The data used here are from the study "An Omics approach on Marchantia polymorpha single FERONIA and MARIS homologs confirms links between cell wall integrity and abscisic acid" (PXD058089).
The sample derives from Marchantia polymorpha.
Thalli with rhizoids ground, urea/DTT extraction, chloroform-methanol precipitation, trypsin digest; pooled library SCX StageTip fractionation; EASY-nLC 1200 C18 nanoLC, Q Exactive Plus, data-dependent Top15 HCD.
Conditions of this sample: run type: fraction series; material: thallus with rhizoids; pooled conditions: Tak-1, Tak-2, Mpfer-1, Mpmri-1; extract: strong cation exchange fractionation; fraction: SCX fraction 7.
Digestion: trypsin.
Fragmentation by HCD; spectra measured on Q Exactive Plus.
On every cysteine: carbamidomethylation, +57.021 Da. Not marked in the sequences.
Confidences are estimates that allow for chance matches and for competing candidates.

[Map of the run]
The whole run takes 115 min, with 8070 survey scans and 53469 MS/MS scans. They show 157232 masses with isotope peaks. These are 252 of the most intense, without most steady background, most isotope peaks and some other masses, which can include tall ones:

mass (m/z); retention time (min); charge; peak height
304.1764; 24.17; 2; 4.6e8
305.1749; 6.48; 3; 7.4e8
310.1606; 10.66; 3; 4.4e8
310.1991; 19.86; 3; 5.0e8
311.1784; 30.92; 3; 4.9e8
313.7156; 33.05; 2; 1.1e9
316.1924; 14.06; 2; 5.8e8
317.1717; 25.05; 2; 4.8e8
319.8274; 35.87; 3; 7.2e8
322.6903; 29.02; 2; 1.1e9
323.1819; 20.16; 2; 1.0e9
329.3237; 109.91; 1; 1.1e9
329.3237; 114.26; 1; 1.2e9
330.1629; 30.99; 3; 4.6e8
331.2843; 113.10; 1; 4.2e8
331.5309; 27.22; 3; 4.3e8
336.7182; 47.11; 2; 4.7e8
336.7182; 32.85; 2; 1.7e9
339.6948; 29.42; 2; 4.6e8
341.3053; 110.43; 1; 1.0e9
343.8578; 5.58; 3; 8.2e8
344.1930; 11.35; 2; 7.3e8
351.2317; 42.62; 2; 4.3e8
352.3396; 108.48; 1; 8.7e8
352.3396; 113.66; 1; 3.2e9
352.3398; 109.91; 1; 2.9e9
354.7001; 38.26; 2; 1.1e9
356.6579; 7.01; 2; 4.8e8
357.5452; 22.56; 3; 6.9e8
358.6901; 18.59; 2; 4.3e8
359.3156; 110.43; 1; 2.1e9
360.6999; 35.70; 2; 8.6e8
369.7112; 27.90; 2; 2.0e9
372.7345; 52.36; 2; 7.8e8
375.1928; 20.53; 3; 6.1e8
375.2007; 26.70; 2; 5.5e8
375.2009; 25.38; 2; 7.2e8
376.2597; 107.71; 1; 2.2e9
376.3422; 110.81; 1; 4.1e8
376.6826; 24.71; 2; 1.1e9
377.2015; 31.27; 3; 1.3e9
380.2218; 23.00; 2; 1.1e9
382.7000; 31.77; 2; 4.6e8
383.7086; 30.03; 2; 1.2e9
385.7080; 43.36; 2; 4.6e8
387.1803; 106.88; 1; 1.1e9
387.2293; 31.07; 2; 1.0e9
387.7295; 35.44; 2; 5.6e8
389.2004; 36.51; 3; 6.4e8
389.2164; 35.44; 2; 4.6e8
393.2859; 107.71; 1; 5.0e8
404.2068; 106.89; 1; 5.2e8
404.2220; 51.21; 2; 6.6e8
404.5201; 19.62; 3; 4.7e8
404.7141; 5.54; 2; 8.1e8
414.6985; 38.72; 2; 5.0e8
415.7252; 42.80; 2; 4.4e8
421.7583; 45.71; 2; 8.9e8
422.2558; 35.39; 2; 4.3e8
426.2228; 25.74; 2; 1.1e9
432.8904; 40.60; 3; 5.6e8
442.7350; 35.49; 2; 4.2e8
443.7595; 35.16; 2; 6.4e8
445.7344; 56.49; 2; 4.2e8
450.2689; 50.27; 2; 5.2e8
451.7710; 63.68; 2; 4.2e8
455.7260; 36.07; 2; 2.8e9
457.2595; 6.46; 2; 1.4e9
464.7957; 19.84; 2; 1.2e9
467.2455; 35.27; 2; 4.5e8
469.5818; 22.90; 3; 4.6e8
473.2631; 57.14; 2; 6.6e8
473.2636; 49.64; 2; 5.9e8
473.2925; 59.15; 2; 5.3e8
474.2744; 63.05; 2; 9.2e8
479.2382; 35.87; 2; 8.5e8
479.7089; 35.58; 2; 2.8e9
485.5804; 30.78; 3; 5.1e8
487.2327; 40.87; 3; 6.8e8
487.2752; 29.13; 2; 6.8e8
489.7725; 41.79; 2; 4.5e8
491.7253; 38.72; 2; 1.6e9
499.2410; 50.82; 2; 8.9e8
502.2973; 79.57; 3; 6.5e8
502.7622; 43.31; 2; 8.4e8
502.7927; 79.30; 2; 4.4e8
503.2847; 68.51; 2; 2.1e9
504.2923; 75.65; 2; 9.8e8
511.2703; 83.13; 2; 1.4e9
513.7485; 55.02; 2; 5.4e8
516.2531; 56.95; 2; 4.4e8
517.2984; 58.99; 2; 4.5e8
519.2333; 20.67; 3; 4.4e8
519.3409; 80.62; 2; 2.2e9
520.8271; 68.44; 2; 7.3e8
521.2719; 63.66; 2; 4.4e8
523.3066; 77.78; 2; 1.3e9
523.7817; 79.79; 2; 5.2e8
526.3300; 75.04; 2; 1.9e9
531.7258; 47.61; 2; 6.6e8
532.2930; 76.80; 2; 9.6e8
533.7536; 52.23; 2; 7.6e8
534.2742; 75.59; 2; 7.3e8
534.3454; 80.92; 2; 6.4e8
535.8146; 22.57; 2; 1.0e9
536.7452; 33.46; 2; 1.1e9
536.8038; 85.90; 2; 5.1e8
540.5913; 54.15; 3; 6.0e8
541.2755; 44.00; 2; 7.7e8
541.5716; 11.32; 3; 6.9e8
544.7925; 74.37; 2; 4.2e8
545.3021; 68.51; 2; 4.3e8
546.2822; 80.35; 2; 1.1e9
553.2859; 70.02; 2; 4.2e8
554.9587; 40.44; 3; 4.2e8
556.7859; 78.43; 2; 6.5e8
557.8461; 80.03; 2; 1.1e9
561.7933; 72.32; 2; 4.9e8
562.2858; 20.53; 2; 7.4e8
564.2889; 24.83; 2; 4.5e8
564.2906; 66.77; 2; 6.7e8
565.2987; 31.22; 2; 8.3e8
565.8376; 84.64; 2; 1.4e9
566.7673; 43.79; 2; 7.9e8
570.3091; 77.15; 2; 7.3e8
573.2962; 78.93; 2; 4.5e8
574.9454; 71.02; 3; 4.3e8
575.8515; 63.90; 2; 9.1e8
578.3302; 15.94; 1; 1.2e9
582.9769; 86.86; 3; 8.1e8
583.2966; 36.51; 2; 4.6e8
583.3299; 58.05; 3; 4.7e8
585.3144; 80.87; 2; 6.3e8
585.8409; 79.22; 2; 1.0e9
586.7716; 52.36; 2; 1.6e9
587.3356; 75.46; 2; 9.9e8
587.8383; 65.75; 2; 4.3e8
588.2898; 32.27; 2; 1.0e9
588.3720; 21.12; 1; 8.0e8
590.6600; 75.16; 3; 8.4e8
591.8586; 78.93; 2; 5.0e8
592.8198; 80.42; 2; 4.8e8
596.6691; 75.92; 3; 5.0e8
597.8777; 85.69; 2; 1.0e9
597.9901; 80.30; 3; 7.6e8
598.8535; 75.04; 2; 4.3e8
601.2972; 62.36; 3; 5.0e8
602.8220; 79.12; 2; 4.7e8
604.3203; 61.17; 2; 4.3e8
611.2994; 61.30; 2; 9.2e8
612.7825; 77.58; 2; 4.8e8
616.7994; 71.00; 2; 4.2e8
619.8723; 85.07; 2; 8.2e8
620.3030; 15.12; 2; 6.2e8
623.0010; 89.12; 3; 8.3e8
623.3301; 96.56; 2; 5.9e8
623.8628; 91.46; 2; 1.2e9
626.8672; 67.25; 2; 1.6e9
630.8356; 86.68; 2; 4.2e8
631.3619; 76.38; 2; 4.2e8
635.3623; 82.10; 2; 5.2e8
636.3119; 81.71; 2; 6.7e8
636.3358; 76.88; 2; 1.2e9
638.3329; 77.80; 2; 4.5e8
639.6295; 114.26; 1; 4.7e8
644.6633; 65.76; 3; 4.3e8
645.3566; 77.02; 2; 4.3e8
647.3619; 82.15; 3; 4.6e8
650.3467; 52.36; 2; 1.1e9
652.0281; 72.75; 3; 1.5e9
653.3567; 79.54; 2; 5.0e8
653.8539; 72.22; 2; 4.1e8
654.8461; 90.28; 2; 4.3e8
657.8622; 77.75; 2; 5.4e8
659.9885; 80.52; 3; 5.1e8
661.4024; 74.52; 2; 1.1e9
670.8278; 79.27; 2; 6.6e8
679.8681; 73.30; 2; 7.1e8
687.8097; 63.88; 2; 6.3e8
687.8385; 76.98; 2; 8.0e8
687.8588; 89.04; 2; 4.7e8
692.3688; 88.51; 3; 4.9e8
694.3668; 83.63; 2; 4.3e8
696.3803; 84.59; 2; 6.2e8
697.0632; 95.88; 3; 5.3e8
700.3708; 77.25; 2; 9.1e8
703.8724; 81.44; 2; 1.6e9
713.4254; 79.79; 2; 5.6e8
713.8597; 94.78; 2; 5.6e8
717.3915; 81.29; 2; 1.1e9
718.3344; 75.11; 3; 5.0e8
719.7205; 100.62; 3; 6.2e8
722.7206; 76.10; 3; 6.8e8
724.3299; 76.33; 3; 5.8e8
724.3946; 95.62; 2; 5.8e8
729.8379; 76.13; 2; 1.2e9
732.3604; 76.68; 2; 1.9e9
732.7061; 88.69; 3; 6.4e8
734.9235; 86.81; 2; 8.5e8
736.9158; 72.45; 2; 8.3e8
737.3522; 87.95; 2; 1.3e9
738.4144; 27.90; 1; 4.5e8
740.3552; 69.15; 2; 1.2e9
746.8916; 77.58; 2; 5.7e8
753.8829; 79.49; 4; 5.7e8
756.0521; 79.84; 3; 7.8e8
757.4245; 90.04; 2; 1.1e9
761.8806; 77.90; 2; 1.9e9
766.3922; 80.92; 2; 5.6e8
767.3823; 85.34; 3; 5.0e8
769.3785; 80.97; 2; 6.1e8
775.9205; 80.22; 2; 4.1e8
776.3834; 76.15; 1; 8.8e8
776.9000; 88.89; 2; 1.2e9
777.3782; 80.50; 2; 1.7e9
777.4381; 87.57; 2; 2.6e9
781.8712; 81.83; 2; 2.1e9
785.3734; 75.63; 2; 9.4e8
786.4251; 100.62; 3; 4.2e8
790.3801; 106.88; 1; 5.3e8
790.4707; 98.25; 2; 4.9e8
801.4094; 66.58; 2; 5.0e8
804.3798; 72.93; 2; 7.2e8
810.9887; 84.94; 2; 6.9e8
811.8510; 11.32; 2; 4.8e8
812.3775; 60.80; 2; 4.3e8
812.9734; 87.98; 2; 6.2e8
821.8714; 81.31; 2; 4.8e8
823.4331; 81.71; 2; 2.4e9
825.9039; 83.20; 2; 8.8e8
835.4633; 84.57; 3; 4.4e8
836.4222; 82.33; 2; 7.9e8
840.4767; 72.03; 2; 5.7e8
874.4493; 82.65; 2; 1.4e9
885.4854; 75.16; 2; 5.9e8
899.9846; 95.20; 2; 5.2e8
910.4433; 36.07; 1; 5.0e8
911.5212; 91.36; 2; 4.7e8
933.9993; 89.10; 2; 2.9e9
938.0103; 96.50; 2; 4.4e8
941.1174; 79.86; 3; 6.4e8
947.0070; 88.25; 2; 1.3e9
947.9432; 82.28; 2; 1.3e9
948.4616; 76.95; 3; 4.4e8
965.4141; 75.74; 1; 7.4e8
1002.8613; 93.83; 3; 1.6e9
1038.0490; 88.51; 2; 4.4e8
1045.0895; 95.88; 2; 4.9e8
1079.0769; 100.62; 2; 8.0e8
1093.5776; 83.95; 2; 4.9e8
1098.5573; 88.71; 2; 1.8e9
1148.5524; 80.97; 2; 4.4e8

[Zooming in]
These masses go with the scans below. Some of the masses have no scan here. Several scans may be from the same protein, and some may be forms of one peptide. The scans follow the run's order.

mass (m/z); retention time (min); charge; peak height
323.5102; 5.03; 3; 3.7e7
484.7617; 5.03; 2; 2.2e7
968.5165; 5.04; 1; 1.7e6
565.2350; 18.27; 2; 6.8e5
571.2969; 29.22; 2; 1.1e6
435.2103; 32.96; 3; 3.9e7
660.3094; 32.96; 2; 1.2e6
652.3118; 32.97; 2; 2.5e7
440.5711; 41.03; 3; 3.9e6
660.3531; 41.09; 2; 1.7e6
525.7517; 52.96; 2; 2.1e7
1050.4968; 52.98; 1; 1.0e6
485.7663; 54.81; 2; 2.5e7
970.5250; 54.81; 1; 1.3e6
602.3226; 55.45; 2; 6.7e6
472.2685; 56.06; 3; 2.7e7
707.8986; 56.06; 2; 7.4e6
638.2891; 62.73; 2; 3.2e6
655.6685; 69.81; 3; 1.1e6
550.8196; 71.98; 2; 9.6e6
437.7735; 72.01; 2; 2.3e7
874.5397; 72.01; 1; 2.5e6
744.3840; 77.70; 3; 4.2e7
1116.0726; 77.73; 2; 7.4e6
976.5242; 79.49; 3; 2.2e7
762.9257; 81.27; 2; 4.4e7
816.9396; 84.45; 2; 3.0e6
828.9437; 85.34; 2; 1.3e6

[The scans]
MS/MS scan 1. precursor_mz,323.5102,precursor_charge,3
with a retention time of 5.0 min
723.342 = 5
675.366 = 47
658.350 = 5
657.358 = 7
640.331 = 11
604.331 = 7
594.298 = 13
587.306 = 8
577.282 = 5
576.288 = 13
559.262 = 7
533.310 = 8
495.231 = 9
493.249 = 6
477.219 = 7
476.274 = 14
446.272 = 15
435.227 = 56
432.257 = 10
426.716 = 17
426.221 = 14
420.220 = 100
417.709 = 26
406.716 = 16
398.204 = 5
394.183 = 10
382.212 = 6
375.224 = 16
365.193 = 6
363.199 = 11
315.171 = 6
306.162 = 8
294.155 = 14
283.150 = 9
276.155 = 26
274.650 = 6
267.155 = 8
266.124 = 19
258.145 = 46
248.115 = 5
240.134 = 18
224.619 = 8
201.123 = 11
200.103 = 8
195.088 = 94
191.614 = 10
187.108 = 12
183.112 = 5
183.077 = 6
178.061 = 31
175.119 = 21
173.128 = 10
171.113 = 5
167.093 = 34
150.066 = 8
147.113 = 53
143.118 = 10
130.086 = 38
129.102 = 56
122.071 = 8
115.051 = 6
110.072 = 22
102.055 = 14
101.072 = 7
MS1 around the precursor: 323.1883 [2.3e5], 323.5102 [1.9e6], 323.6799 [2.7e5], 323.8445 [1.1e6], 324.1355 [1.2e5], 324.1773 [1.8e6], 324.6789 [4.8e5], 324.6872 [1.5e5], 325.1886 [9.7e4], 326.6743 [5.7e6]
Assignment: VGHAQTVEK
Confidence: confident
Explained peaks:
101.07 Imm-Q
102.06 Imm-E
110.07 Imm-H
129.10 a2
130.09 y1-NH3
147.11 y1
167.09 int. GH-CO
173.13 int. TV-CO
183.11 int. TV-H2O
195.09 int. GH
200.10 int. AQ
201.12 int. TV
258.15 y2-H2O
266.12 int. GHA
276.16 y2
294.16 b3
365.19 b4
375.22 y3
394.18 int. GHAQ
398.20 y7-NH3^2+
406.72 y7^2+
426.22 y8-H2O^2+
426.72 y8-NH3^2+
435.23 y8^2+
476.27 y4
493.25 b5
576.29 b6-H2O
587.31 y5-NH3
594.30 b6
604.33 y5
657.36 y6-H2O
675.37 y6

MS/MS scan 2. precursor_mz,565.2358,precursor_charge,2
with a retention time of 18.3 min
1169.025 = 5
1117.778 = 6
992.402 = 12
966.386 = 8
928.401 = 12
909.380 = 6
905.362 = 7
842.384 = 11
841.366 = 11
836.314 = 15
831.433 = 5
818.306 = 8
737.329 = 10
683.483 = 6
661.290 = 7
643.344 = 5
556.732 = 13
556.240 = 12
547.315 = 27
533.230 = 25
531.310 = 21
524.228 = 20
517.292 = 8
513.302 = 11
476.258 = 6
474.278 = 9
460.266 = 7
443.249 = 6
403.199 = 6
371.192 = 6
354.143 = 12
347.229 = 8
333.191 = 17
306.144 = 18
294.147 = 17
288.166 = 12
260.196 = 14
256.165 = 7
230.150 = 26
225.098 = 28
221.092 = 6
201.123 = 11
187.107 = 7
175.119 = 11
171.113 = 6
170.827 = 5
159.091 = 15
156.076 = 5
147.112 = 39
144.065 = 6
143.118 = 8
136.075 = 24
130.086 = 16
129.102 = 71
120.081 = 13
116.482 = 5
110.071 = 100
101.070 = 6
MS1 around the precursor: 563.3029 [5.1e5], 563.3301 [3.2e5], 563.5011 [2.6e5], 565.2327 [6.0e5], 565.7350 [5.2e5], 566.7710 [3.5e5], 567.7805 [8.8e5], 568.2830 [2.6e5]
Assignment: HSEFYGDM(+15.99)K
Confidence: confident
Explained peaks:
110.07 Imm-H
120.08 Imm-F
129.10 y1-H2O
130.09 y1-NH3
136.08 Imm-Y
147.11 y1
225.10 b2
230.15 y2-CH4SO
294.15 y2
354.14 b3
533.23 prec-CH4SO^2+
818.31 b7-H2O
836.31 b7
841.37 y7-CH4SO
905.36 y7
928.40 y8-CH4SO
992.40 y8

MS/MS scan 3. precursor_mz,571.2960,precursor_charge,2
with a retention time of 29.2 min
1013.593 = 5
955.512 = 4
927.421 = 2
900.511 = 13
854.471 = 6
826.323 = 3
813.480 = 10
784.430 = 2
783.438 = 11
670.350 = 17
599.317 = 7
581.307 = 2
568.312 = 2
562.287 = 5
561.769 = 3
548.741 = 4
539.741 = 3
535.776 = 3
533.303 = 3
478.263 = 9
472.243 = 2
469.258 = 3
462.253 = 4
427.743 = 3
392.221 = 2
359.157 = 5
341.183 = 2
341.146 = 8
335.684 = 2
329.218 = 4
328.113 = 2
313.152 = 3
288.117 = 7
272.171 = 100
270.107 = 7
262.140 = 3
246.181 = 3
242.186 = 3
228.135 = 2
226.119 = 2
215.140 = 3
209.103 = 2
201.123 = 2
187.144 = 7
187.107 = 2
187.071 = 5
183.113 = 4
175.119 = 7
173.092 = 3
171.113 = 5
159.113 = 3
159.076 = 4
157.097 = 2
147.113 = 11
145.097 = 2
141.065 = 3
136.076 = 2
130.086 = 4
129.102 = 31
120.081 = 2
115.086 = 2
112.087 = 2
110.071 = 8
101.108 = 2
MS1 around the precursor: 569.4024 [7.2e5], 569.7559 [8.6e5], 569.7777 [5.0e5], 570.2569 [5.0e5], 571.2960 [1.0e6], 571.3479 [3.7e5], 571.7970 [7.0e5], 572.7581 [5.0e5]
Assignment: ADTAIAHSLDK
Confidence: confident
Explained peaks:
101.11 Imm-K
110.07 Imm-H
129.10 y1-H2O
130.09 y1-NH3
147.11 y1
159.08 a2
187.07 b2
262.14 y2
270.11 b3-H2O
288.12 b3
335.68 y6^2+
341.15 b4-H2O
359.16 b4
392.22 y7^2+
427.74 y8^2+
462.25 y4
469.26 y9-H2O^2+
472.24 b5
478.26 y9^2+
535.78 y10^2+
562.29 prec-H2O^2+
581.31 y5-H2O
599.32 y5
670.35 y6
783.44 y7
854.47 y8
955.51 y9
Looks chimeric with: KLSPATQVAVK [z=2] - b2 242.19, y2 246.18, b3 329.22, y8 813.48, y9 900.51, y10 1013.59

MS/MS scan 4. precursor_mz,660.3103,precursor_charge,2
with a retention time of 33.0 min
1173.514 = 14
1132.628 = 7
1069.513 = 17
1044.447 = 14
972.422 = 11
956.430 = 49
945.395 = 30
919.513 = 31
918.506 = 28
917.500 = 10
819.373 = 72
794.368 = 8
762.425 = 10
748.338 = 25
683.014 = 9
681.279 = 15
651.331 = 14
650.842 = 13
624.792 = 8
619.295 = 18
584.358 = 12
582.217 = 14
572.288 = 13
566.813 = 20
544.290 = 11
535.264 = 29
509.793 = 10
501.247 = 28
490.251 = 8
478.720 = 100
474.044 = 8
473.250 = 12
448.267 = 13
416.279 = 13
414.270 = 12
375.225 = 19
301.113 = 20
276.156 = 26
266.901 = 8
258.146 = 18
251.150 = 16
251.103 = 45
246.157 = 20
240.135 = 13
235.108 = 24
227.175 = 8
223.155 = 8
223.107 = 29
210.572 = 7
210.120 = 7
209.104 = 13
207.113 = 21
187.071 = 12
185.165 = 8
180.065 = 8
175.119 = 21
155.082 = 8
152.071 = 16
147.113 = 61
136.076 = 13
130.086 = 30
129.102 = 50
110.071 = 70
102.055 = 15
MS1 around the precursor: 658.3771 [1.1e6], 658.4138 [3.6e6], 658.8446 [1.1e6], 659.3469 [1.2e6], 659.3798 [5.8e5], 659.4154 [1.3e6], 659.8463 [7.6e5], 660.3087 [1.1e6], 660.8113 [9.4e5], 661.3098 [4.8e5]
Assignment: no confident match

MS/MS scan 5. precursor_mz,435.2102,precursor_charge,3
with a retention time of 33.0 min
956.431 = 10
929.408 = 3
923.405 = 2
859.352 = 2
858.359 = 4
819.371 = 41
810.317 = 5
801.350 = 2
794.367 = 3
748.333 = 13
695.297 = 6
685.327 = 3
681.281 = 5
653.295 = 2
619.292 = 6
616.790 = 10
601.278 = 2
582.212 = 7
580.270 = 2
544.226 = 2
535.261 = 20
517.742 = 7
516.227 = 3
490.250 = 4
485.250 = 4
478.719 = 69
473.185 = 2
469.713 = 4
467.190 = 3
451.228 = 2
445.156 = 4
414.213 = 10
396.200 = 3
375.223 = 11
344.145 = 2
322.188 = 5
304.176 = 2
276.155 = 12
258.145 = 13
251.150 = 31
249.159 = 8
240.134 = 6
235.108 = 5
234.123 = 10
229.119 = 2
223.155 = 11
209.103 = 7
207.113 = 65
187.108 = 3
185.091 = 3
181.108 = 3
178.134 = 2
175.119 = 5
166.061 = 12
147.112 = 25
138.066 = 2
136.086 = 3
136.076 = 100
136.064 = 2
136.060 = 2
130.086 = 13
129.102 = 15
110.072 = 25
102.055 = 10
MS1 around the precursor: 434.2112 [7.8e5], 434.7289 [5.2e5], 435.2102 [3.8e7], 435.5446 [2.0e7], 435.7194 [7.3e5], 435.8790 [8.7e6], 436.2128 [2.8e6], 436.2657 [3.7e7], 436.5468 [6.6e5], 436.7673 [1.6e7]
Assignment: AYLHAEEDVEK
Confidence: confident
Explained peaks:
102.06 Imm-E
110.07 Imm-H
129.10 y1-H2O
130.09 y1-NH3
136.08 Imm-Y
147.11 y1
181.11 int. HA-CO
207.11 a2
209.10 int. HA
223.16 int. LH-CO
229.12 int. VE
234.12 b4-H2O^2+
235.11 b2
251.15 int. LH
258.15 y2-H2O
276.16 y2
322.19 int. LHA
344.15 int. EDV
375.22 y3
414.21 int. YLH
445.16 int. AEED
451.23 int. LHAE
467.19 int. HAEE
469.71 y8-H2O^2+
473.19 int. EEDV
478.72 y8^2+
485.25 b4
490.25 y4
535.26 y9^2+
601.28 y5-H2O
616.79 y10^2+
619.29 y5
685.33 b6
748.33 y6
819.37 y7
956.43 y8

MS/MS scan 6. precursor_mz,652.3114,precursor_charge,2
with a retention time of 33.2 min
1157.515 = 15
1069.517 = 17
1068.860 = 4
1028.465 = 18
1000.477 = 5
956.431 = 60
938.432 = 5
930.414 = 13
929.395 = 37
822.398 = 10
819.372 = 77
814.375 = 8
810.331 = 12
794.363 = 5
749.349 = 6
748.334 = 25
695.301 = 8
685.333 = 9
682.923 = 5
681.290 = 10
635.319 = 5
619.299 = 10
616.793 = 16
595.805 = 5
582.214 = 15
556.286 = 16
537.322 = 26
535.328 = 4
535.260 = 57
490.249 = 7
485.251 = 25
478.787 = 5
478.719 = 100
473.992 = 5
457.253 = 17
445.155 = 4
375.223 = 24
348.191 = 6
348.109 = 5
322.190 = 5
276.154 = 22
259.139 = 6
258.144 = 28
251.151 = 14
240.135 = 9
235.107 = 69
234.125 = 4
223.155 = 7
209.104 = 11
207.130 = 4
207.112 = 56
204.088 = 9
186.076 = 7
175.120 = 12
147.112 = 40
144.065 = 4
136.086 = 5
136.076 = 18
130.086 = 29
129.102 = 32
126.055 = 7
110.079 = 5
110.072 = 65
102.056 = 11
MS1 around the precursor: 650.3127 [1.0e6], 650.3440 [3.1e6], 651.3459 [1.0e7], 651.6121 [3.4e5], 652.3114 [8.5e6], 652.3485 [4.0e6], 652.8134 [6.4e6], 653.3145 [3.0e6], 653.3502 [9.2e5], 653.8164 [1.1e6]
Same neutral mass as scan 5, in a different charge state and at about the same time. The peaks in common include scan 5's y4, y5, y6, y7, y8, y8^2+, y9^2+ and y10^2+.
Assignment: AYLHAEEDVEK
Confidence: confident
Explained peaks:
102.06 Imm-E
110.07 Imm-H
129.10 y1-H2O
130.09 y1-NH3
136.08 Imm-Y
147.11 y1
207.11 a2
209.10 int. HA
223.16 int. LH-CO
235.11 b2
251.15 int. LH
258.14 y2-H2O
276.15 y2
348.19 b3
375.22 y3
445.16 int. AEED
457.25 a4
478.72 y8^2+
485.25 b4
490.25 y4
535.26 y9^2+
556.29 b5
616.79 y10^2+
619.30 y5
685.33 b6
748.33 y6
814.38 b7
819.37 y7
929.40 b8
956.43 y8
1000.48 a9
1028.47 b9
1069.52 y9
1157.52 b10

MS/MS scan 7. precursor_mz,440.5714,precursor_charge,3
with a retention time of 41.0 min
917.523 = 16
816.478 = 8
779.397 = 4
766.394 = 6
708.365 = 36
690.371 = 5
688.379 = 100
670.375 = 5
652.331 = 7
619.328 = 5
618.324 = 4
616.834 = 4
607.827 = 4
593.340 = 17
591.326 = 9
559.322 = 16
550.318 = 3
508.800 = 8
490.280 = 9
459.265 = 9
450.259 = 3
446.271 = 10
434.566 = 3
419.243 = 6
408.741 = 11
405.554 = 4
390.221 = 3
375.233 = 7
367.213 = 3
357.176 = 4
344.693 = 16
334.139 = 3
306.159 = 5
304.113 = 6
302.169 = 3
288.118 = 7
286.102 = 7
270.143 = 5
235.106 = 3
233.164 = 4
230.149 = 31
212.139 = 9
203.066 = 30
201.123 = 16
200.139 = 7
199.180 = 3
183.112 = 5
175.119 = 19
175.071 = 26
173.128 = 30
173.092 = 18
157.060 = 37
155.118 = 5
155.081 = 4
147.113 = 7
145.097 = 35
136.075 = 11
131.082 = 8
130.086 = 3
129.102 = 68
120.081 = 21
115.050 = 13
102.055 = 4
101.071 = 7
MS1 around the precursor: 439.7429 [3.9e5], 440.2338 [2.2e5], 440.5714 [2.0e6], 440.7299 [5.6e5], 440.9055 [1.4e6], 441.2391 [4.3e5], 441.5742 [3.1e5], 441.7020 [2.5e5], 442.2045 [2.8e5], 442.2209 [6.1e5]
Assignment: SDTVTKPTALMR
Confidence: confident
Explained peaks:
145.10 int. TA-CO
155.08 int. TA-H2O
173.09 int. TA
173.13 int. TV-CO
175.07 a2
175.12 y1
183.11 int. TV-H2O
201.12 int. TV
203.07 b2
212.14 int. TK-H2O
230.15 int. TK
270.14 int. PTA
286.10 b3-H2O
302.17 int. TVT
304.11 b3
306.16 y2
344.69 y6^2+
408.74 y7^2+
419.24 y3
434.57 prec-H2O^3+
450.26 y8-H2O^2+
459.27 y8^2+
490.28 y4
508.80 y9^2+
550.32 y10-H2O^2+
559.32 y10^2+
591.33 y5
607.83 y11-H2O^2+
616.83 y11^2+
670.38 y6-H2O
688.38 y6
816.48 y7
917.52 y8

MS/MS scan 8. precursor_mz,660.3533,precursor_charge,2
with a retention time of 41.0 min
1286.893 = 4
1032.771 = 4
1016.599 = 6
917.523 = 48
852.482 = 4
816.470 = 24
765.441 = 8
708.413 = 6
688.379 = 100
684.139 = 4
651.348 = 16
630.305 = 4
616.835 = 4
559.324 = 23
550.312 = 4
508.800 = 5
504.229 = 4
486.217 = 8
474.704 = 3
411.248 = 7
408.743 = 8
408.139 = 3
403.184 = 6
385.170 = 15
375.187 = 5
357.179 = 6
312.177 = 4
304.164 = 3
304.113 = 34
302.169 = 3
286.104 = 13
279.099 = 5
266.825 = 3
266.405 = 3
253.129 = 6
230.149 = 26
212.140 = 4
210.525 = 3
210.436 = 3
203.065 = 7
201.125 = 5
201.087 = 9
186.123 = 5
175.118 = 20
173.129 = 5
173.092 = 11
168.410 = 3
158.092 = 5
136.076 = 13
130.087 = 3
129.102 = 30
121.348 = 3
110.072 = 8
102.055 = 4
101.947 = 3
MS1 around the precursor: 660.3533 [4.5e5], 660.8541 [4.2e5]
Same neutral mass as scan 7, in a different charge state and at about the same time. Shared peaks include scan 7's y1, y6, y7, y7^2+, y8, y9^2+, y10^2+ and y11^2+.
Assignment: SDTVTKPTALMR
Confidence: confident
Explained peaks:
158.09 y1-NH3
173.09 int. TA
173.13 int. TV-CO
175.12 y1
201.13 int. TV
203.07 b2
212.14 int. TK-H2O
230.15 int. TK
286.10 b3-H2O
302.17 int. TVT
304.11 b3
375.19 a4
385.17 b4-H2O
403.18 b4
408.74 y7^2+
486.22 b5-H2O
504.23 b5
508.80 y9^2+
550.31 y10-H2O^2+
559.32 y10^2+
616.84 y11^2+
651.35 prec-H2O^2+
688.38 y6
816.47 y7
917.52 y8
1016.60 y9

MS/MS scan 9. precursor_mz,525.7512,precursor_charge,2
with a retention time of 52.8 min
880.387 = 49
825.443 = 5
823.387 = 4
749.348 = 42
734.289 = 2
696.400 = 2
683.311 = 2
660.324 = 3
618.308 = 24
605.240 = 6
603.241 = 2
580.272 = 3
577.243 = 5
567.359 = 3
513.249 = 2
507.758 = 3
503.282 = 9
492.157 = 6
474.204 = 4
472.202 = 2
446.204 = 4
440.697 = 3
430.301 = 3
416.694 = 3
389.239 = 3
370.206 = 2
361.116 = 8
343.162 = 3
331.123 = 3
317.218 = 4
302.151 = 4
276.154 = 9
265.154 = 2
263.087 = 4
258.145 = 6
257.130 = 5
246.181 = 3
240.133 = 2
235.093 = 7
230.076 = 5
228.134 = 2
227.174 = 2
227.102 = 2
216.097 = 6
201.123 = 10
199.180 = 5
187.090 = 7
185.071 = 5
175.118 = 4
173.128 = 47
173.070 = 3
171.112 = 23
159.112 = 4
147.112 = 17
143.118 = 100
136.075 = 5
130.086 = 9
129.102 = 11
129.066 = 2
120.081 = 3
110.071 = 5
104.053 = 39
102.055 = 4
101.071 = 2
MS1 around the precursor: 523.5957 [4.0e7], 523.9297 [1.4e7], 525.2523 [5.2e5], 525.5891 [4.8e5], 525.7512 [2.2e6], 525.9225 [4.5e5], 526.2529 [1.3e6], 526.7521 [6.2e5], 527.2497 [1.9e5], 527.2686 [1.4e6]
Assignment: GIMMDNIEK
Confidence: confident
Explained peaks:
102.06 Imm-E
104.05 Imm-M
129.10 y1-H2O
130.09 y1-NH3
143.12 a2
147.11 y1
171.11 b2
228.13 int. NI
230.08 int. DN
235.09 int. MM-CO
258.15 y2-H2O
263.09 int. MM
276.15 y2
302.15 b3
343.16 int. DNI
361.12 int. MDN
389.24 y3
440.70 y7^2+
472.20 int. DNIE
492.16 int. MMDN
503.28 y4
618.31 y5
749.35 y6
880.39 y7

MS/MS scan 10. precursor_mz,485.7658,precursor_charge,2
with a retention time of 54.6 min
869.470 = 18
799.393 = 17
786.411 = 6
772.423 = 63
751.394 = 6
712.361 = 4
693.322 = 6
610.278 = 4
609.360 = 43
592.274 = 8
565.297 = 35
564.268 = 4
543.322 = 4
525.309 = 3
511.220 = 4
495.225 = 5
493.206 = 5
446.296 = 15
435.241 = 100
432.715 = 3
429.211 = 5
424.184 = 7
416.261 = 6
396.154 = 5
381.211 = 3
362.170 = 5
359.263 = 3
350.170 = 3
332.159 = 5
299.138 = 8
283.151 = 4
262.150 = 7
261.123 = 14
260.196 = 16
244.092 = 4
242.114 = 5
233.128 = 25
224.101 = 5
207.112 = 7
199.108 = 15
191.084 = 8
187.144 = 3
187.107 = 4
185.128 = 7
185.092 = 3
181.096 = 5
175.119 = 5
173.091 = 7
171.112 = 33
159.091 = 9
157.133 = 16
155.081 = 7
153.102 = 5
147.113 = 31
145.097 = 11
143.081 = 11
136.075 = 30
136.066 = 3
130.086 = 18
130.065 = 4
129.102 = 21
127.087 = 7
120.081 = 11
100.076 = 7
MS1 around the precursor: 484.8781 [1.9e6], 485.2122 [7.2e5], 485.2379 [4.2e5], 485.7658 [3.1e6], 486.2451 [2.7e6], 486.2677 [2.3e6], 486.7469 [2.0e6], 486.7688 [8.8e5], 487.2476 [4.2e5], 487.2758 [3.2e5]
Assignment: TPYYSVLK
Confidence: confident
Explained peaks:
129.10 y1-H2O
130.09 y1-NH3
136.08 Imm-Y
147.11 y1
171.11 a2
181.10 b2-H2O
187.11 int. SV
199.11 b2
233.13 int. PY-CO
260.20 y2
261.12 int. PY
332.16 int. YSV-H2O
350.17 int. YSV
359.26 y3
362.17 b3
424.18 int. PYY
435.24 y7^2+
446.30 y4
511.22 int. PYYS
609.36 y5
693.32 b6-H2O
772.42 y6
869.47 y7

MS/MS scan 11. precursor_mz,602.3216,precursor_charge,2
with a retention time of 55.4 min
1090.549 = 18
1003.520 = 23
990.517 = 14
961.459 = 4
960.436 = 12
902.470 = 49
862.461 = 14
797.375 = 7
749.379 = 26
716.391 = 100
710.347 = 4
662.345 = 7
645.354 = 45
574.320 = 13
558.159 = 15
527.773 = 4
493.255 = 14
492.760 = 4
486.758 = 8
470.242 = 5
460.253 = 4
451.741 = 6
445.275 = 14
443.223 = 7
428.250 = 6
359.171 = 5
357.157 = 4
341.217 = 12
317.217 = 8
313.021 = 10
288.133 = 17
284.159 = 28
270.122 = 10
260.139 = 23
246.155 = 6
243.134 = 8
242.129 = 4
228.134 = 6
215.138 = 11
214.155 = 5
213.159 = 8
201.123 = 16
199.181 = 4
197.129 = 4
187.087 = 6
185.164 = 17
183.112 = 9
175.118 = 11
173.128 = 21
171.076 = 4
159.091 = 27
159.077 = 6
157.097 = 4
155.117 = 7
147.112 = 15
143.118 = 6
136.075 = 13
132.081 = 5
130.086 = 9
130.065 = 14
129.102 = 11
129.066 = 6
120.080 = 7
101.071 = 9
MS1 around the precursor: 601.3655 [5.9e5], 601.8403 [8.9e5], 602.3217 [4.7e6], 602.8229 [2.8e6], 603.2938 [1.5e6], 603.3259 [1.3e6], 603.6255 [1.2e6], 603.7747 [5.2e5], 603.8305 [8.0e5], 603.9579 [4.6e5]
Assignment: LSTWAAEQGIK
Confidence: confident
Explained peaks:
101.07 Imm-Q
129.10 y1-H2O
130.09 y1-NH3
147.11 y1
159.09 Imm-W
173.13 a2
183.11 b2-H2O
201.12 b2
260.14 int. TW-CO
270.12 int. TW-H2O
284.16 b3-H2O
288.13 int. TW
317.22 y3
359.17 int. TWA
428.25 y4-NH3
443.22 y8-NH3^2+
445.28 y4
451.74 y8^2+
470.24 b4-H2O
493.26 y9-H2O^2+
574.32 y5
645.35 y6
716.39 y7
902.47 y8
1003.52 y9
1090.55 y10
Looks chimeric with: IVQISSSIEAR [z=2] - y1 175.12, b2 213.16, y2 246.16, b3 341.22, y6 662.35, y7 749.38, y8 862.46, y9 990.52

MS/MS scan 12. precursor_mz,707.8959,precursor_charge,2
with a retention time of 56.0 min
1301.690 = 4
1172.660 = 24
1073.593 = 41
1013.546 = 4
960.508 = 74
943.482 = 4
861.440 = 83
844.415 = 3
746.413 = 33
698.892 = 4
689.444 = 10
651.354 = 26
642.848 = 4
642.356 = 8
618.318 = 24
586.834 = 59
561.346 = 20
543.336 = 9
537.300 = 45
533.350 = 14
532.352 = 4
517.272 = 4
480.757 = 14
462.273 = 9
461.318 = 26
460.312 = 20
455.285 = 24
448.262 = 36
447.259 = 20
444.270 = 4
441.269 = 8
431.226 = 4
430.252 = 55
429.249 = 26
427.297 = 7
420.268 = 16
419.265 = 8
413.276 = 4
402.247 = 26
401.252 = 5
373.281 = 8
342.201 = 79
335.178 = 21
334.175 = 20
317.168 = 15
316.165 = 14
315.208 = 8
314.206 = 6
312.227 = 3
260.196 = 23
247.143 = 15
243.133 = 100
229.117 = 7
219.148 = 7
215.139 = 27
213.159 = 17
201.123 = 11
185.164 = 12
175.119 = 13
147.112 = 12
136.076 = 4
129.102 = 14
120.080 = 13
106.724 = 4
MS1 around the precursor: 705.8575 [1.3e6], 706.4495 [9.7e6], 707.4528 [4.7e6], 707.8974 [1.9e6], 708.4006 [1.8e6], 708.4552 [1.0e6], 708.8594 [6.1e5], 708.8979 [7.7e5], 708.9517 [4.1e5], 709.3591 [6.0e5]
Assignment: IEVLVDKTDNLR
Confidence: confident
Explained peaks:
175.12 y1
185.16 int. VL-CO
201.12 int. EV-CO
213.16 int. VL
215.14 a2
229.12 int. EV
243.13 b2
312.23 int. VLV
314.21 a3
342.20 b3
402.25 y3
431.23 y7^2+
441.27 int. EVLV
455.29 b4
480.76 y8^2+
517.27 y4
537.30 y9^2+
586.83 y10^2+
618.32 y5
642.85 y11-NH3^2+
651.35 y11^2+
698.89 prec-H2O^2+
746.41 y6
844.42 y7-NH3
861.44 y7
943.48 y8-NH3
960.51 y8
1013.55 b9
1073.59 y9
1172.66 y10

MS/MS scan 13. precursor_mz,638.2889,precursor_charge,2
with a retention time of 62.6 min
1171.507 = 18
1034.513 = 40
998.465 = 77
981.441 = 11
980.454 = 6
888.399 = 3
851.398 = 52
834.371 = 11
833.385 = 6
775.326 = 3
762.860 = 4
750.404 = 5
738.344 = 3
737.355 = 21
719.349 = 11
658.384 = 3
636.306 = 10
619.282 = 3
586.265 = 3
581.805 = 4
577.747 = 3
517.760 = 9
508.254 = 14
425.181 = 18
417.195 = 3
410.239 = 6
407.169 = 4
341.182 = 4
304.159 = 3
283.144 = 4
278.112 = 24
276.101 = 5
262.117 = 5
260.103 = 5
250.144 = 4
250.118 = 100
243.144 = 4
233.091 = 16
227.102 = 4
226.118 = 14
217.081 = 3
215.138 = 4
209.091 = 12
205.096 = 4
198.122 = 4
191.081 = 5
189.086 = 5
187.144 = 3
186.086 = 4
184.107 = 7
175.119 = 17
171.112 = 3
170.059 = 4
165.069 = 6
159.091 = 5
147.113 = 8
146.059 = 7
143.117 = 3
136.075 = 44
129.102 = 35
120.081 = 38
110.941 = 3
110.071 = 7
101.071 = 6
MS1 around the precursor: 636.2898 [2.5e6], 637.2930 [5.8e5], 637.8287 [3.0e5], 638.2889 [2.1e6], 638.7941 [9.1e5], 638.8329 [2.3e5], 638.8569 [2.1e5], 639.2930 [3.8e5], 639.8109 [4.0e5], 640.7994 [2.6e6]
Assignment: NYFNTQGFER
Confidence: confident
Explained peaks:
101.07 Imm-Q
120.08 Imm-F
136.08 Imm-Y
175.12 y1
186.09 int. QG
205.10 int. GF
250.12 a2
260.10 b2-H2O
262.12 int. FN
278.11 b2
304.16 y2
407.17 b3-H2O
417.20 y7-H2O^2+
425.18 b3
508.25 y4
619.28 y5-NH3
636.31 y5
719.35 y6-H2O
737.36 y6
833.39 y7-H2O
834.37 y7-NH3
851.40 y7
980.45 y8-H2O
981.44 y8-NH3
998.47 y8

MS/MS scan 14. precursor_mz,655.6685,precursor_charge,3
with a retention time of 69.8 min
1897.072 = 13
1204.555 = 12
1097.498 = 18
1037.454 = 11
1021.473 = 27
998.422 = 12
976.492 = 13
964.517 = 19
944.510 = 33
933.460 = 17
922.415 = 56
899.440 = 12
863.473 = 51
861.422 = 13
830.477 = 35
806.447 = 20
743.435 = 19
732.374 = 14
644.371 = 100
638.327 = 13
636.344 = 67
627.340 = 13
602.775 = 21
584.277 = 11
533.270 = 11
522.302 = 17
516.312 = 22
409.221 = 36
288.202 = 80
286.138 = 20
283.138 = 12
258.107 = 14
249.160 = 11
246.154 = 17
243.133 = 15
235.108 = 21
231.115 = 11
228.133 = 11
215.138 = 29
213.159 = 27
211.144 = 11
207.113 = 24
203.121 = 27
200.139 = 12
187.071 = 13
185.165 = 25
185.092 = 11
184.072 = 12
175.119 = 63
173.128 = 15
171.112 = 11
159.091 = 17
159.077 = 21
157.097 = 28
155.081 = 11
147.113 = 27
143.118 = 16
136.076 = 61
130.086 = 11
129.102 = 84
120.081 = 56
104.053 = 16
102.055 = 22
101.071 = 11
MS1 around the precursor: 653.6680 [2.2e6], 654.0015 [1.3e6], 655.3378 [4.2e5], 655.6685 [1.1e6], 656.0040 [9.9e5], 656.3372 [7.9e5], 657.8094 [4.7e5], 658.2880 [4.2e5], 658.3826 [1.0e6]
Assignment: KIYGETDDVNSVQLDIR
Confidence: confident
Explained peaks:
101.07 Imm-Q
102.06 Imm-E
136.08 Imm-Y
175.12 y1
288.20 y2
516.31 y4
522.30 y9^2+
602.78 b11-H2O^2+
627.34 y5-NH3
644.37 y5
743.44 y6
830.48 y7
922.42 b8
944.51 y8
1021.47 b9
1204.56 b11-H2O

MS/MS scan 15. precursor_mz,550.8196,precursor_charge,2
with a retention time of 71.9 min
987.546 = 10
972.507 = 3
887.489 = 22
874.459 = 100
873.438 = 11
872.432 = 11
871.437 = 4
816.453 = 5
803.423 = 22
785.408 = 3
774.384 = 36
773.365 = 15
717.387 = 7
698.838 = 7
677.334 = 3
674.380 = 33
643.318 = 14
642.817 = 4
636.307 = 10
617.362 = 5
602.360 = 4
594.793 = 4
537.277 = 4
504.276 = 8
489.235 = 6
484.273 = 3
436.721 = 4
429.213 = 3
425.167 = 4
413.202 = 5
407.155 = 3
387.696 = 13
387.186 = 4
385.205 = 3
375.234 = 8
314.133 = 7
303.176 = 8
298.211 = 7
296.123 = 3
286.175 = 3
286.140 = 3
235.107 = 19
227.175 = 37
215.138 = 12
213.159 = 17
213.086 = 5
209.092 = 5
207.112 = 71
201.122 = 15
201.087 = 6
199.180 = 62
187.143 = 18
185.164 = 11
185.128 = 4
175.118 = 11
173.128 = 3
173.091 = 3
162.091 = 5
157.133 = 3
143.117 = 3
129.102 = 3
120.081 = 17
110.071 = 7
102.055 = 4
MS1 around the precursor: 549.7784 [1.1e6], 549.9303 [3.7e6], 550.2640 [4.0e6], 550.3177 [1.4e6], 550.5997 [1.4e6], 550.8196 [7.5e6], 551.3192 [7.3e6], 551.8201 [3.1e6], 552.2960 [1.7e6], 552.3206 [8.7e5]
Assignment: LLAEGLESIR
Confidence: confident
Explained peaks:
102.06 Imm-E
157.13 int. LA-CO
173.09 int. AE-CO
173.13 int. SI-CO
175.12 y1
185.13 int. LA
199.18 a2
201.09 int. AE
201.12 int. SI
227.18 b2
298.21 b3
375.23 y3
387.19 int. GLES
484.27 b5
504.28 y4
617.36 y5
674.38 y6
785.41 y7-H2O
803.42 y7
874.46 y8
987.55 y9
Looks chimeric with: TIAVDLGSGLR [z=2] - b2 215.14, b3 286.18, y6 602.36, y7 717.39, y8 816.45, y9 887.49

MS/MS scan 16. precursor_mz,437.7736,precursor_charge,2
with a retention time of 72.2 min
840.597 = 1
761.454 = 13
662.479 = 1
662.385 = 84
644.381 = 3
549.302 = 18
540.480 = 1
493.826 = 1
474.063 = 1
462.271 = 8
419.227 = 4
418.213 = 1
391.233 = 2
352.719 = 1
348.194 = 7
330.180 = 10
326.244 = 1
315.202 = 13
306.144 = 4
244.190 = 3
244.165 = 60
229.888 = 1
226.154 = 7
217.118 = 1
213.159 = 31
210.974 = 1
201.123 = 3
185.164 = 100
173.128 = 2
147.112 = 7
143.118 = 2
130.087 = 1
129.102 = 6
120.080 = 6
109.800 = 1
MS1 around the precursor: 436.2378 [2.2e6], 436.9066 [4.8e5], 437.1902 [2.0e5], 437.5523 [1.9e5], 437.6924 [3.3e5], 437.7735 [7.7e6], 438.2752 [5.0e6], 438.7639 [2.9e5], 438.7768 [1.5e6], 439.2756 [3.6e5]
Assignment: LVLSFAPK
Confidence: confident
Explained peaks:
120.08 Imm-F
129.10 y1-H2O
130.09 y1-NH3
147.11 y1
173.13 int. LS-CO
185.16 a2
201.12 int. LS
213.16 b2
226.15 y2-H2O
244.17 y2
306.14 int. SFA
315.20 y3
326.24 b3
419.23 int. LSFA
462.27 y4
549.30 y5
644.38 y6-H2O
662.39 y6
761.45 y7

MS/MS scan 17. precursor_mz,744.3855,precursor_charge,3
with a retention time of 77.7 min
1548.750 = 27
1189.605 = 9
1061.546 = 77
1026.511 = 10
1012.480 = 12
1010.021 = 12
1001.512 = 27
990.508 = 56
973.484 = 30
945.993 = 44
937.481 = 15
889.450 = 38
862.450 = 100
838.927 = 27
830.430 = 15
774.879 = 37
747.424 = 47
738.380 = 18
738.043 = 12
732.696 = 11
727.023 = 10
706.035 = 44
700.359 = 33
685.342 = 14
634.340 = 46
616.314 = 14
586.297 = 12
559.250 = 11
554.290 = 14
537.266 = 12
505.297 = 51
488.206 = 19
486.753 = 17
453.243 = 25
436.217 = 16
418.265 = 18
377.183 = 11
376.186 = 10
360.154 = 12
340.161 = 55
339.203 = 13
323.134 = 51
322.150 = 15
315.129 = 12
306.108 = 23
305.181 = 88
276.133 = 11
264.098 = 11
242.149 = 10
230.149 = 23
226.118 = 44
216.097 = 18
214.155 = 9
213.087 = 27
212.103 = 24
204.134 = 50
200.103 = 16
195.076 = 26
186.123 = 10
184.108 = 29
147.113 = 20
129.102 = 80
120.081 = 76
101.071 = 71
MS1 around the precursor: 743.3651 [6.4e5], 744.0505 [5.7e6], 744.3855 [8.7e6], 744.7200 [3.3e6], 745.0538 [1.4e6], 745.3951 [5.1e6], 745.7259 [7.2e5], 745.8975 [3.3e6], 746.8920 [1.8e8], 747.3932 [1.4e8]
Assignment: NPQLTKPDFQAQDLESITGK with an M+1 precursor
Confidence: confident
Explained peaks:
101.07 Imm-Q
120.08 Imm-F
129.10 y1-H2O
147.11 y1
184.11 a2
186.12 y2-H2O
195.08 b2-NH3
200.10 int. QA
204.13 y2
212.10 b2
213.09 int. PD
214.16 int. QL-CO
226.12 int. PQ
230.15 int. TK
242.15 int. QL
276.13 int. FQ
305.18 y3
315.13 int. AQD
322.15 b3-H2O
323.13 b3-NH3
339.20 int. PQL
340.16 b3
360.15 int. PDF
418.27 y4
436.22 b4-NH3
453.24 b4
486.75 y9-H2O^2+
505.30 y5
537.27 b5-NH3
554.29 b5
559.25 int. PDFQA
586.30 y11-H2O^2+
634.34 y6
706.04 y19^3+
738.04 prec-H2O^3+
738.38 prec-NH3^3+
747.42 y7
774.88 y14^2+
838.93 y15^2+
862.45 y8
889.45 y16^2+
937.48 y17-NH3^2+
945.99 y17^2+
973.48 y9-NH3
990.51 y9
1001.51 y18-NH3^2+
1010.02 y18^2+
1061.55 y10
1189.61 y11
1548.75 y14

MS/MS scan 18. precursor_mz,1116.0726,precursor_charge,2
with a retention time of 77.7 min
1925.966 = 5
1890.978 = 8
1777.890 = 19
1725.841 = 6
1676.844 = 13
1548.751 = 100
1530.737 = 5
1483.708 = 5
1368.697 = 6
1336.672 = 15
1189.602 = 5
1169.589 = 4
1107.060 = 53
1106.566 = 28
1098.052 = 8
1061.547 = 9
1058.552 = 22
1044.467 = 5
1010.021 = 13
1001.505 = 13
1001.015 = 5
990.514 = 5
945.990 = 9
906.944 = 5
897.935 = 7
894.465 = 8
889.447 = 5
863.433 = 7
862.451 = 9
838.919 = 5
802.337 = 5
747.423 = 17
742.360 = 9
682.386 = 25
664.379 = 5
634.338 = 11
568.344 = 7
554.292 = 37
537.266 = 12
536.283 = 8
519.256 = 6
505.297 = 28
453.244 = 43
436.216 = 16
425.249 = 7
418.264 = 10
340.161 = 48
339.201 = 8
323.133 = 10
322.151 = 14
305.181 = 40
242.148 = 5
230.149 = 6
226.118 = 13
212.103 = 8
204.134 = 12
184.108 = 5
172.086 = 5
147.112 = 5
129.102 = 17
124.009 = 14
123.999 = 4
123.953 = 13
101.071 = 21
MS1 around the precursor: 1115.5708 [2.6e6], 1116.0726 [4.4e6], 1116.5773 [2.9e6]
Assignment: NPQLTKPDFQAQDLESITGK with an M+1 precursor
Confidence: confident
Explained peaks:
101.07 Imm-Q
129.10 y1-H2O
147.11 y1
184.11 a2
204.13 y2
212.10 b2
226.12 int. PQ
230.15 int. TK
242.15 int. QL
305.18 y3
322.15 b3-H2O
323.13 b3-NH3
339.20 int. PQL
340.16 b3
418.26 y4
425.25 a4
436.22 b4-NH3
453.24 b4
505.30 y5
536.28 b5-H2O
537.27 b5-NH3
554.29 b5
568.34 int. PQLTK
634.34 y6
664.38 b6-H2O
682.39 b6
742.36 b13^2+
747.42 y7
838.92 y15^2+
862.45 y8
889.45 y16^2+
894.47 b8
897.94 b16-H2O^2+
906.94 b16^2+
945.99 y17^2+
990.51 y9
1001.02 y18-H2O^2+
1001.51 y18-NH3^2+
1010.02 y18^2+
1058.55 y19^2+
1061.55 y10
1106.57 prec-H2O^2+
1107.06 prec-NH3^2+
1169.59 b10
1189.60 y11
1336.67 y12
1368.70 b12
1483.71 b13
1530.74 y14-H2O
1548.75 y14
1676.84 y15
1725.84 b15
1777.89 y16
1890.98 y17
1925.97 b17

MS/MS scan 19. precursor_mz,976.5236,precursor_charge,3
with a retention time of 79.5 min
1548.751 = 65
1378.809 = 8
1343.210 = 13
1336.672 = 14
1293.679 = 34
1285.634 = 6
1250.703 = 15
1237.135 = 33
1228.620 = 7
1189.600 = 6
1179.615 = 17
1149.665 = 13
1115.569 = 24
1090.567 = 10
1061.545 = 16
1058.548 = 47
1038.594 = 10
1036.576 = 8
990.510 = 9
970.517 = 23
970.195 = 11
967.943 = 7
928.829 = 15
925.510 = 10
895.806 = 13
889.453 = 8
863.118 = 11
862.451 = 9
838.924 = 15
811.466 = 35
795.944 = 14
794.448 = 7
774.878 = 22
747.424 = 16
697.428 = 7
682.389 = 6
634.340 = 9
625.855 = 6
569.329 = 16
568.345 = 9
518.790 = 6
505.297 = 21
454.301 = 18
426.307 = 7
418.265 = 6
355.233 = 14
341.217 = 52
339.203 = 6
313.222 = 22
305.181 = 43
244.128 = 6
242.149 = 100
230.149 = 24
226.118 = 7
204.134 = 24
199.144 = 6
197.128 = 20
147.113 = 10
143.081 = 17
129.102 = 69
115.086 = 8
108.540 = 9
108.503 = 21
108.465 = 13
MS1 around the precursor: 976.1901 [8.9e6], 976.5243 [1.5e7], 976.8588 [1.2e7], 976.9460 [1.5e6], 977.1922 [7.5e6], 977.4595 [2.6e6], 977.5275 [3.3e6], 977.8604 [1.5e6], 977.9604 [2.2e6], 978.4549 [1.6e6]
Assignment: AAVVLDKNPQLTKPDFQAQDLESITGK with an M+1 precursor
Confidence: confident
Explained peaks:
115.09 a2
129.10 y1-H2O
143.08 b2
147.11 y1
199.14 int. VV
204.13 y2
226.12 int. PQ
230.15 int. TK
242.15 b3
244.13 int. DK
305.18 y3
313.22 a4
339.20 int. PQL
341.22 b4
418.27 y4
426.31 a5
454.30 b5
505.30 y5
518.79 b10^2+
568.35 int. PQLTK
569.33 b6
625.86 b12^2+
634.34 y6
697.43 b7
747.42 y7
774.88 y14^2+
795.94 b15^2+
811.47 b8
838.92 y15^2+
862.45 y8
889.45 y16^2+
895.81 y24^3+
928.83 y25^3+
970.52 prec-NH3^3+
990.51 y9
1036.58 b10
1058.55 y19^2+
1061.55 y10
1090.57 b20^2+
1115.57 y20^2+
1149.67 b11
1179.62 y21^2+
1189.60 y11
1228.62 y22-NH3^2+
1237.14 y22^2+
1250.70 b12
1293.68 y23^2+
1336.67 y12
1343.21 y24^2+
1378.81 b13
1548.75 y14

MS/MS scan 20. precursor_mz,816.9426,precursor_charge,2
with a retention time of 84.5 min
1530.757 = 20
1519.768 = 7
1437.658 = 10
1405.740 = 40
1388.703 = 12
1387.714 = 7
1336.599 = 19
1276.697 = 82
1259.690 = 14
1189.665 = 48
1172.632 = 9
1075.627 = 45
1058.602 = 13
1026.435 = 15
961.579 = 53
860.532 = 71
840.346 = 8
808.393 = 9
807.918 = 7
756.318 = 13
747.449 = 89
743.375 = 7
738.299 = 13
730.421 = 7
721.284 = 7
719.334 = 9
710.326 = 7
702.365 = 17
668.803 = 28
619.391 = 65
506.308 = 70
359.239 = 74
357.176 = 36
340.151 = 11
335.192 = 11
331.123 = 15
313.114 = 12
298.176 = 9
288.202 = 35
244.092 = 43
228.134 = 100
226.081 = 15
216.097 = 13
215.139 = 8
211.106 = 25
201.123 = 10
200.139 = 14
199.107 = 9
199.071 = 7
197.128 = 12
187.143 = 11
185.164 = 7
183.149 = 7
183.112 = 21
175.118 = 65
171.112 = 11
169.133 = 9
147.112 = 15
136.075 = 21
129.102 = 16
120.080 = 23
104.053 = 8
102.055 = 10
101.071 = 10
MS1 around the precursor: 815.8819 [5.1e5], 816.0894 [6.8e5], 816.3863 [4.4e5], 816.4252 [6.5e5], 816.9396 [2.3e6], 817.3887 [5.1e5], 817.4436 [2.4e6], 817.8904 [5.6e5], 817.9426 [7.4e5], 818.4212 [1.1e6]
Assignment: INESNNTLQLFALR
Confidence: confident
Explained peaks:
101.07 Imm-Q
102.06 Imm-E
120.08 Imm-F
175.12 y1
187.14 int. TL-CO
197.13 int. TL-H2O
200.14 a2
211.11 b2-NH3
215.14 int. TL
216.10 int. NT
226.08 int. NE-H2O
228.13 b2
244.09 int. NE
288.20 y2
313.11 int. NES-H2O
331.12 int. NES
340.15 b3-NH3
357.18 b3
359.24 y3
506.31 y4
619.39 y5
730.42 y6-NH3
747.45 y6
756.32 b7-NH3
860.53 y7
961.58 y8
1058.60 y9-NH3
1075.63 y9
1172.63 y10-NH3
1189.67 y10
1276.70 y11
1388.70 y12-NH3
1405.74 y12

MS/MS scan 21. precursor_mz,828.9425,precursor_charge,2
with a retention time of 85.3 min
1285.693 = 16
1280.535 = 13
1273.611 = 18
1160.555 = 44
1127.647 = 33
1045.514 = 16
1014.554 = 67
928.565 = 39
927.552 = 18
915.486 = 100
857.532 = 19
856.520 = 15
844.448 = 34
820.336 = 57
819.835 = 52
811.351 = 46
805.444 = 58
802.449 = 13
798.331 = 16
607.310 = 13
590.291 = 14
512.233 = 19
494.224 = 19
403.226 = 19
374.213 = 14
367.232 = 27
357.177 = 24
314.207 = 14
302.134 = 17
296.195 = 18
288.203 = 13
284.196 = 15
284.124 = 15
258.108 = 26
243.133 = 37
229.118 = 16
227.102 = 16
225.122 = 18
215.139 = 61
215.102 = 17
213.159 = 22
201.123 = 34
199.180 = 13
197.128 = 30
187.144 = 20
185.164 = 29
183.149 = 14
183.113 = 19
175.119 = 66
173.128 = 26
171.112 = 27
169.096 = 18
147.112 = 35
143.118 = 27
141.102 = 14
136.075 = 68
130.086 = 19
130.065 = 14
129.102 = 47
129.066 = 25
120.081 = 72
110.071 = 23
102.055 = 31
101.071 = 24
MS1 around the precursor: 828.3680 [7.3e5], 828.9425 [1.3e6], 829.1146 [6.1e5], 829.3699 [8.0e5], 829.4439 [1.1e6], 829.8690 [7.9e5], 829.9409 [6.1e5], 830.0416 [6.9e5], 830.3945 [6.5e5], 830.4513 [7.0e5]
Assignment: ELEGTLVADEIIQAR
Confidence: confident
Explained peaks:
101.07 Imm-Q
102.06 a1
175.12 y1
215.14 a2
225.12 b2-H2O
243.13 b2
284.20 int. LVA
296.20 int. TLV-H2O
314.21 int. TLV
374.21 y3
512.23 b5-H2O
844.45 y7
915.49 y8
1014.55 y9
1127.65 y10

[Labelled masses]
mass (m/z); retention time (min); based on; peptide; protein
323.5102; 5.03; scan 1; VGHAQTVEK; Magnesium-protoporphyrin IX methyltransferase C-terminal domain-containing protein (A0A176VXG3)
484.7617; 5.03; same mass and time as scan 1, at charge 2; VGHAQTVEK; Magnesium-protoporphyrin IX methyltransferase C-terminal domain-containing protein (A0A176VXG3)
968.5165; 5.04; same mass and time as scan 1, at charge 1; VGHAQTVEK; Magnesium-protoporphyrin IX methyltransferase C-terminal domain-containing protein (A0A176VXG3)
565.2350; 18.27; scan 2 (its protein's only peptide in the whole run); HSEFYGDM(+15.99)K; TLDc domain-containing protein (A0AAF6AUB4) (rests on one peptide)
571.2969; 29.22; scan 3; ADTAIAHSLDK; Uncharacterized protein (A0AAF6BX29)
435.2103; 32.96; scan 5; AYLHAEEDVEK; Magnesium-protoporphyrin IX methyltransferase C-terminal domain-containing protein (A0A176VXG3)
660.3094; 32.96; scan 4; unknown; -
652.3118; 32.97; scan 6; AYLHAEEDVEK; Magnesium-protoporphyrin IX methyltransferase C-terminal domain-containing protein (A0A176VXG3)
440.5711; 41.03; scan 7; SDTVTKPTALMR; Aromatic amino acid beta-eliminating lyase/threonine aldolase domain-containing protein (A0A176W0A1)
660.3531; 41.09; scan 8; SDTVTKPTALMR; Aromatic amino acid beta-eliminating lyase/threonine aldolase domain-containing protein (A0A176W0A1)
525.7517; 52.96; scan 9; GIMMDNIEK; Uncharacterized protein (A0AAF6BX29)
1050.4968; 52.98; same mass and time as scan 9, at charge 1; GIMMDNIEK; Uncharacterized protein (A0AAF6BX29)
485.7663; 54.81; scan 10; TPYYSVLK; Magnesium-protoporphyrin IX methyltransferase C-terminal domain-containing protein (A0A176VXG3)
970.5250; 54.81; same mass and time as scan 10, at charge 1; TPYYSVLK; Magnesium-protoporphyrin IX methyltransferase C-terminal domain-containing protein (A0A176VXG3)
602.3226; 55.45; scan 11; LSTWAAEQGIK; SET domain-containing protein (A0AAF6BXE5)
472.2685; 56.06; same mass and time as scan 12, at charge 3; IEVLVDKTDNLR; Uncharacterized protein (A0AAF6BX29)
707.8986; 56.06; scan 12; IEVLVDKTDNLR; Uncharacterized protein (A0AAF6BX29)
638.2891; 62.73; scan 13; NYFNTQGFER; Magnesium-protoporphyrin IX methyltransferase C-terminal domain-containing protein (A0A176VXG3)
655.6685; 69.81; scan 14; KIYGETDDVNSVQLDIR; Magnesium-protoporphyrin IX methyltransferase C-terminal domain-containing protein (A0A176VXG3)
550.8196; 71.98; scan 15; LLAEGLESIR; Aromatic amino acid beta-eliminating lyase/threonine aldolase domain-containing protein (A0A176W0A1)
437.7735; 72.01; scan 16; LVLSFAPK; Magnesium-protoporphyrin IX methyltransferase C-terminal domain-containing protein (A0A176VXG3)
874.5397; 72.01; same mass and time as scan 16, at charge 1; LVLSFAPK; Magnesium-protoporphyrin IX methyltransferase C-terminal domain-containing protein (A0A176VXG3)
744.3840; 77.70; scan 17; NPQLTKPDFQAQDLESITGK with an M+1 precursor; Magnesium-protoporphyrin IX methyltransferase C-terminal domain-containing protein (A0A176VXG3)
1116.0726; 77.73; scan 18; NPQLTKPDFQAQDLESITGK with an M+1 precursor; Magnesium-protoporphyrin IX methyltransferase C-terminal domain-containing protein (A0A176VXG3)
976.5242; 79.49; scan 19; AAVVLDKNPQLTKPDFQAQDLESITGK with an M+1 precursor; Magnesium-protoporphyrin IX methyltransferase C-terminal domain-containing protein (A0A176VXG3)
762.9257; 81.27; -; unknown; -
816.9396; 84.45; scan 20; INESNNTLQLFALR; SET domain-containing protein (A0AAF6BXE5)
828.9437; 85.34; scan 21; ELEGTLVADEIIQAR; SET domain-containing protein (A0AAF6BXE5)

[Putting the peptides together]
- Scans 1, 5, 6, 10, 13, 14, 16, 17, 18 and 19: 8 peptides of Magnesium-protoporphyrin IX methyltransferase C-terminal domain-containing protein (AXG93_4242s1170, A0A176VXG3). These scans cover residues 102-111, 114-139, 193-219, 252-267 and 282-292 of its 336 residues.
- Scans 3, 9 and 12: 3 peptides of Uncharacterized protein (Mp_7g07410, A0AAF6BX29). These scans cover residues 98-108, 159-167 and 175-186 of its 236 residues.
- Scans 7, 8 and 15: 2 peptides of Aromatic amino acid beta-eliminating lyase/threonine aldolase domain-containing protein (AXG93_2145s1740, A0A176W0A1). These scans cover residues 58-69 and 314-323 of its 410 residues.
- Scans 11, 20 and 21: 3 peptides of SET domain-containing protein (Mp_7g08420, A0AAF6BXE5). These scans cover residues 163-173, 274-288 and 366-379 of its 551 residues.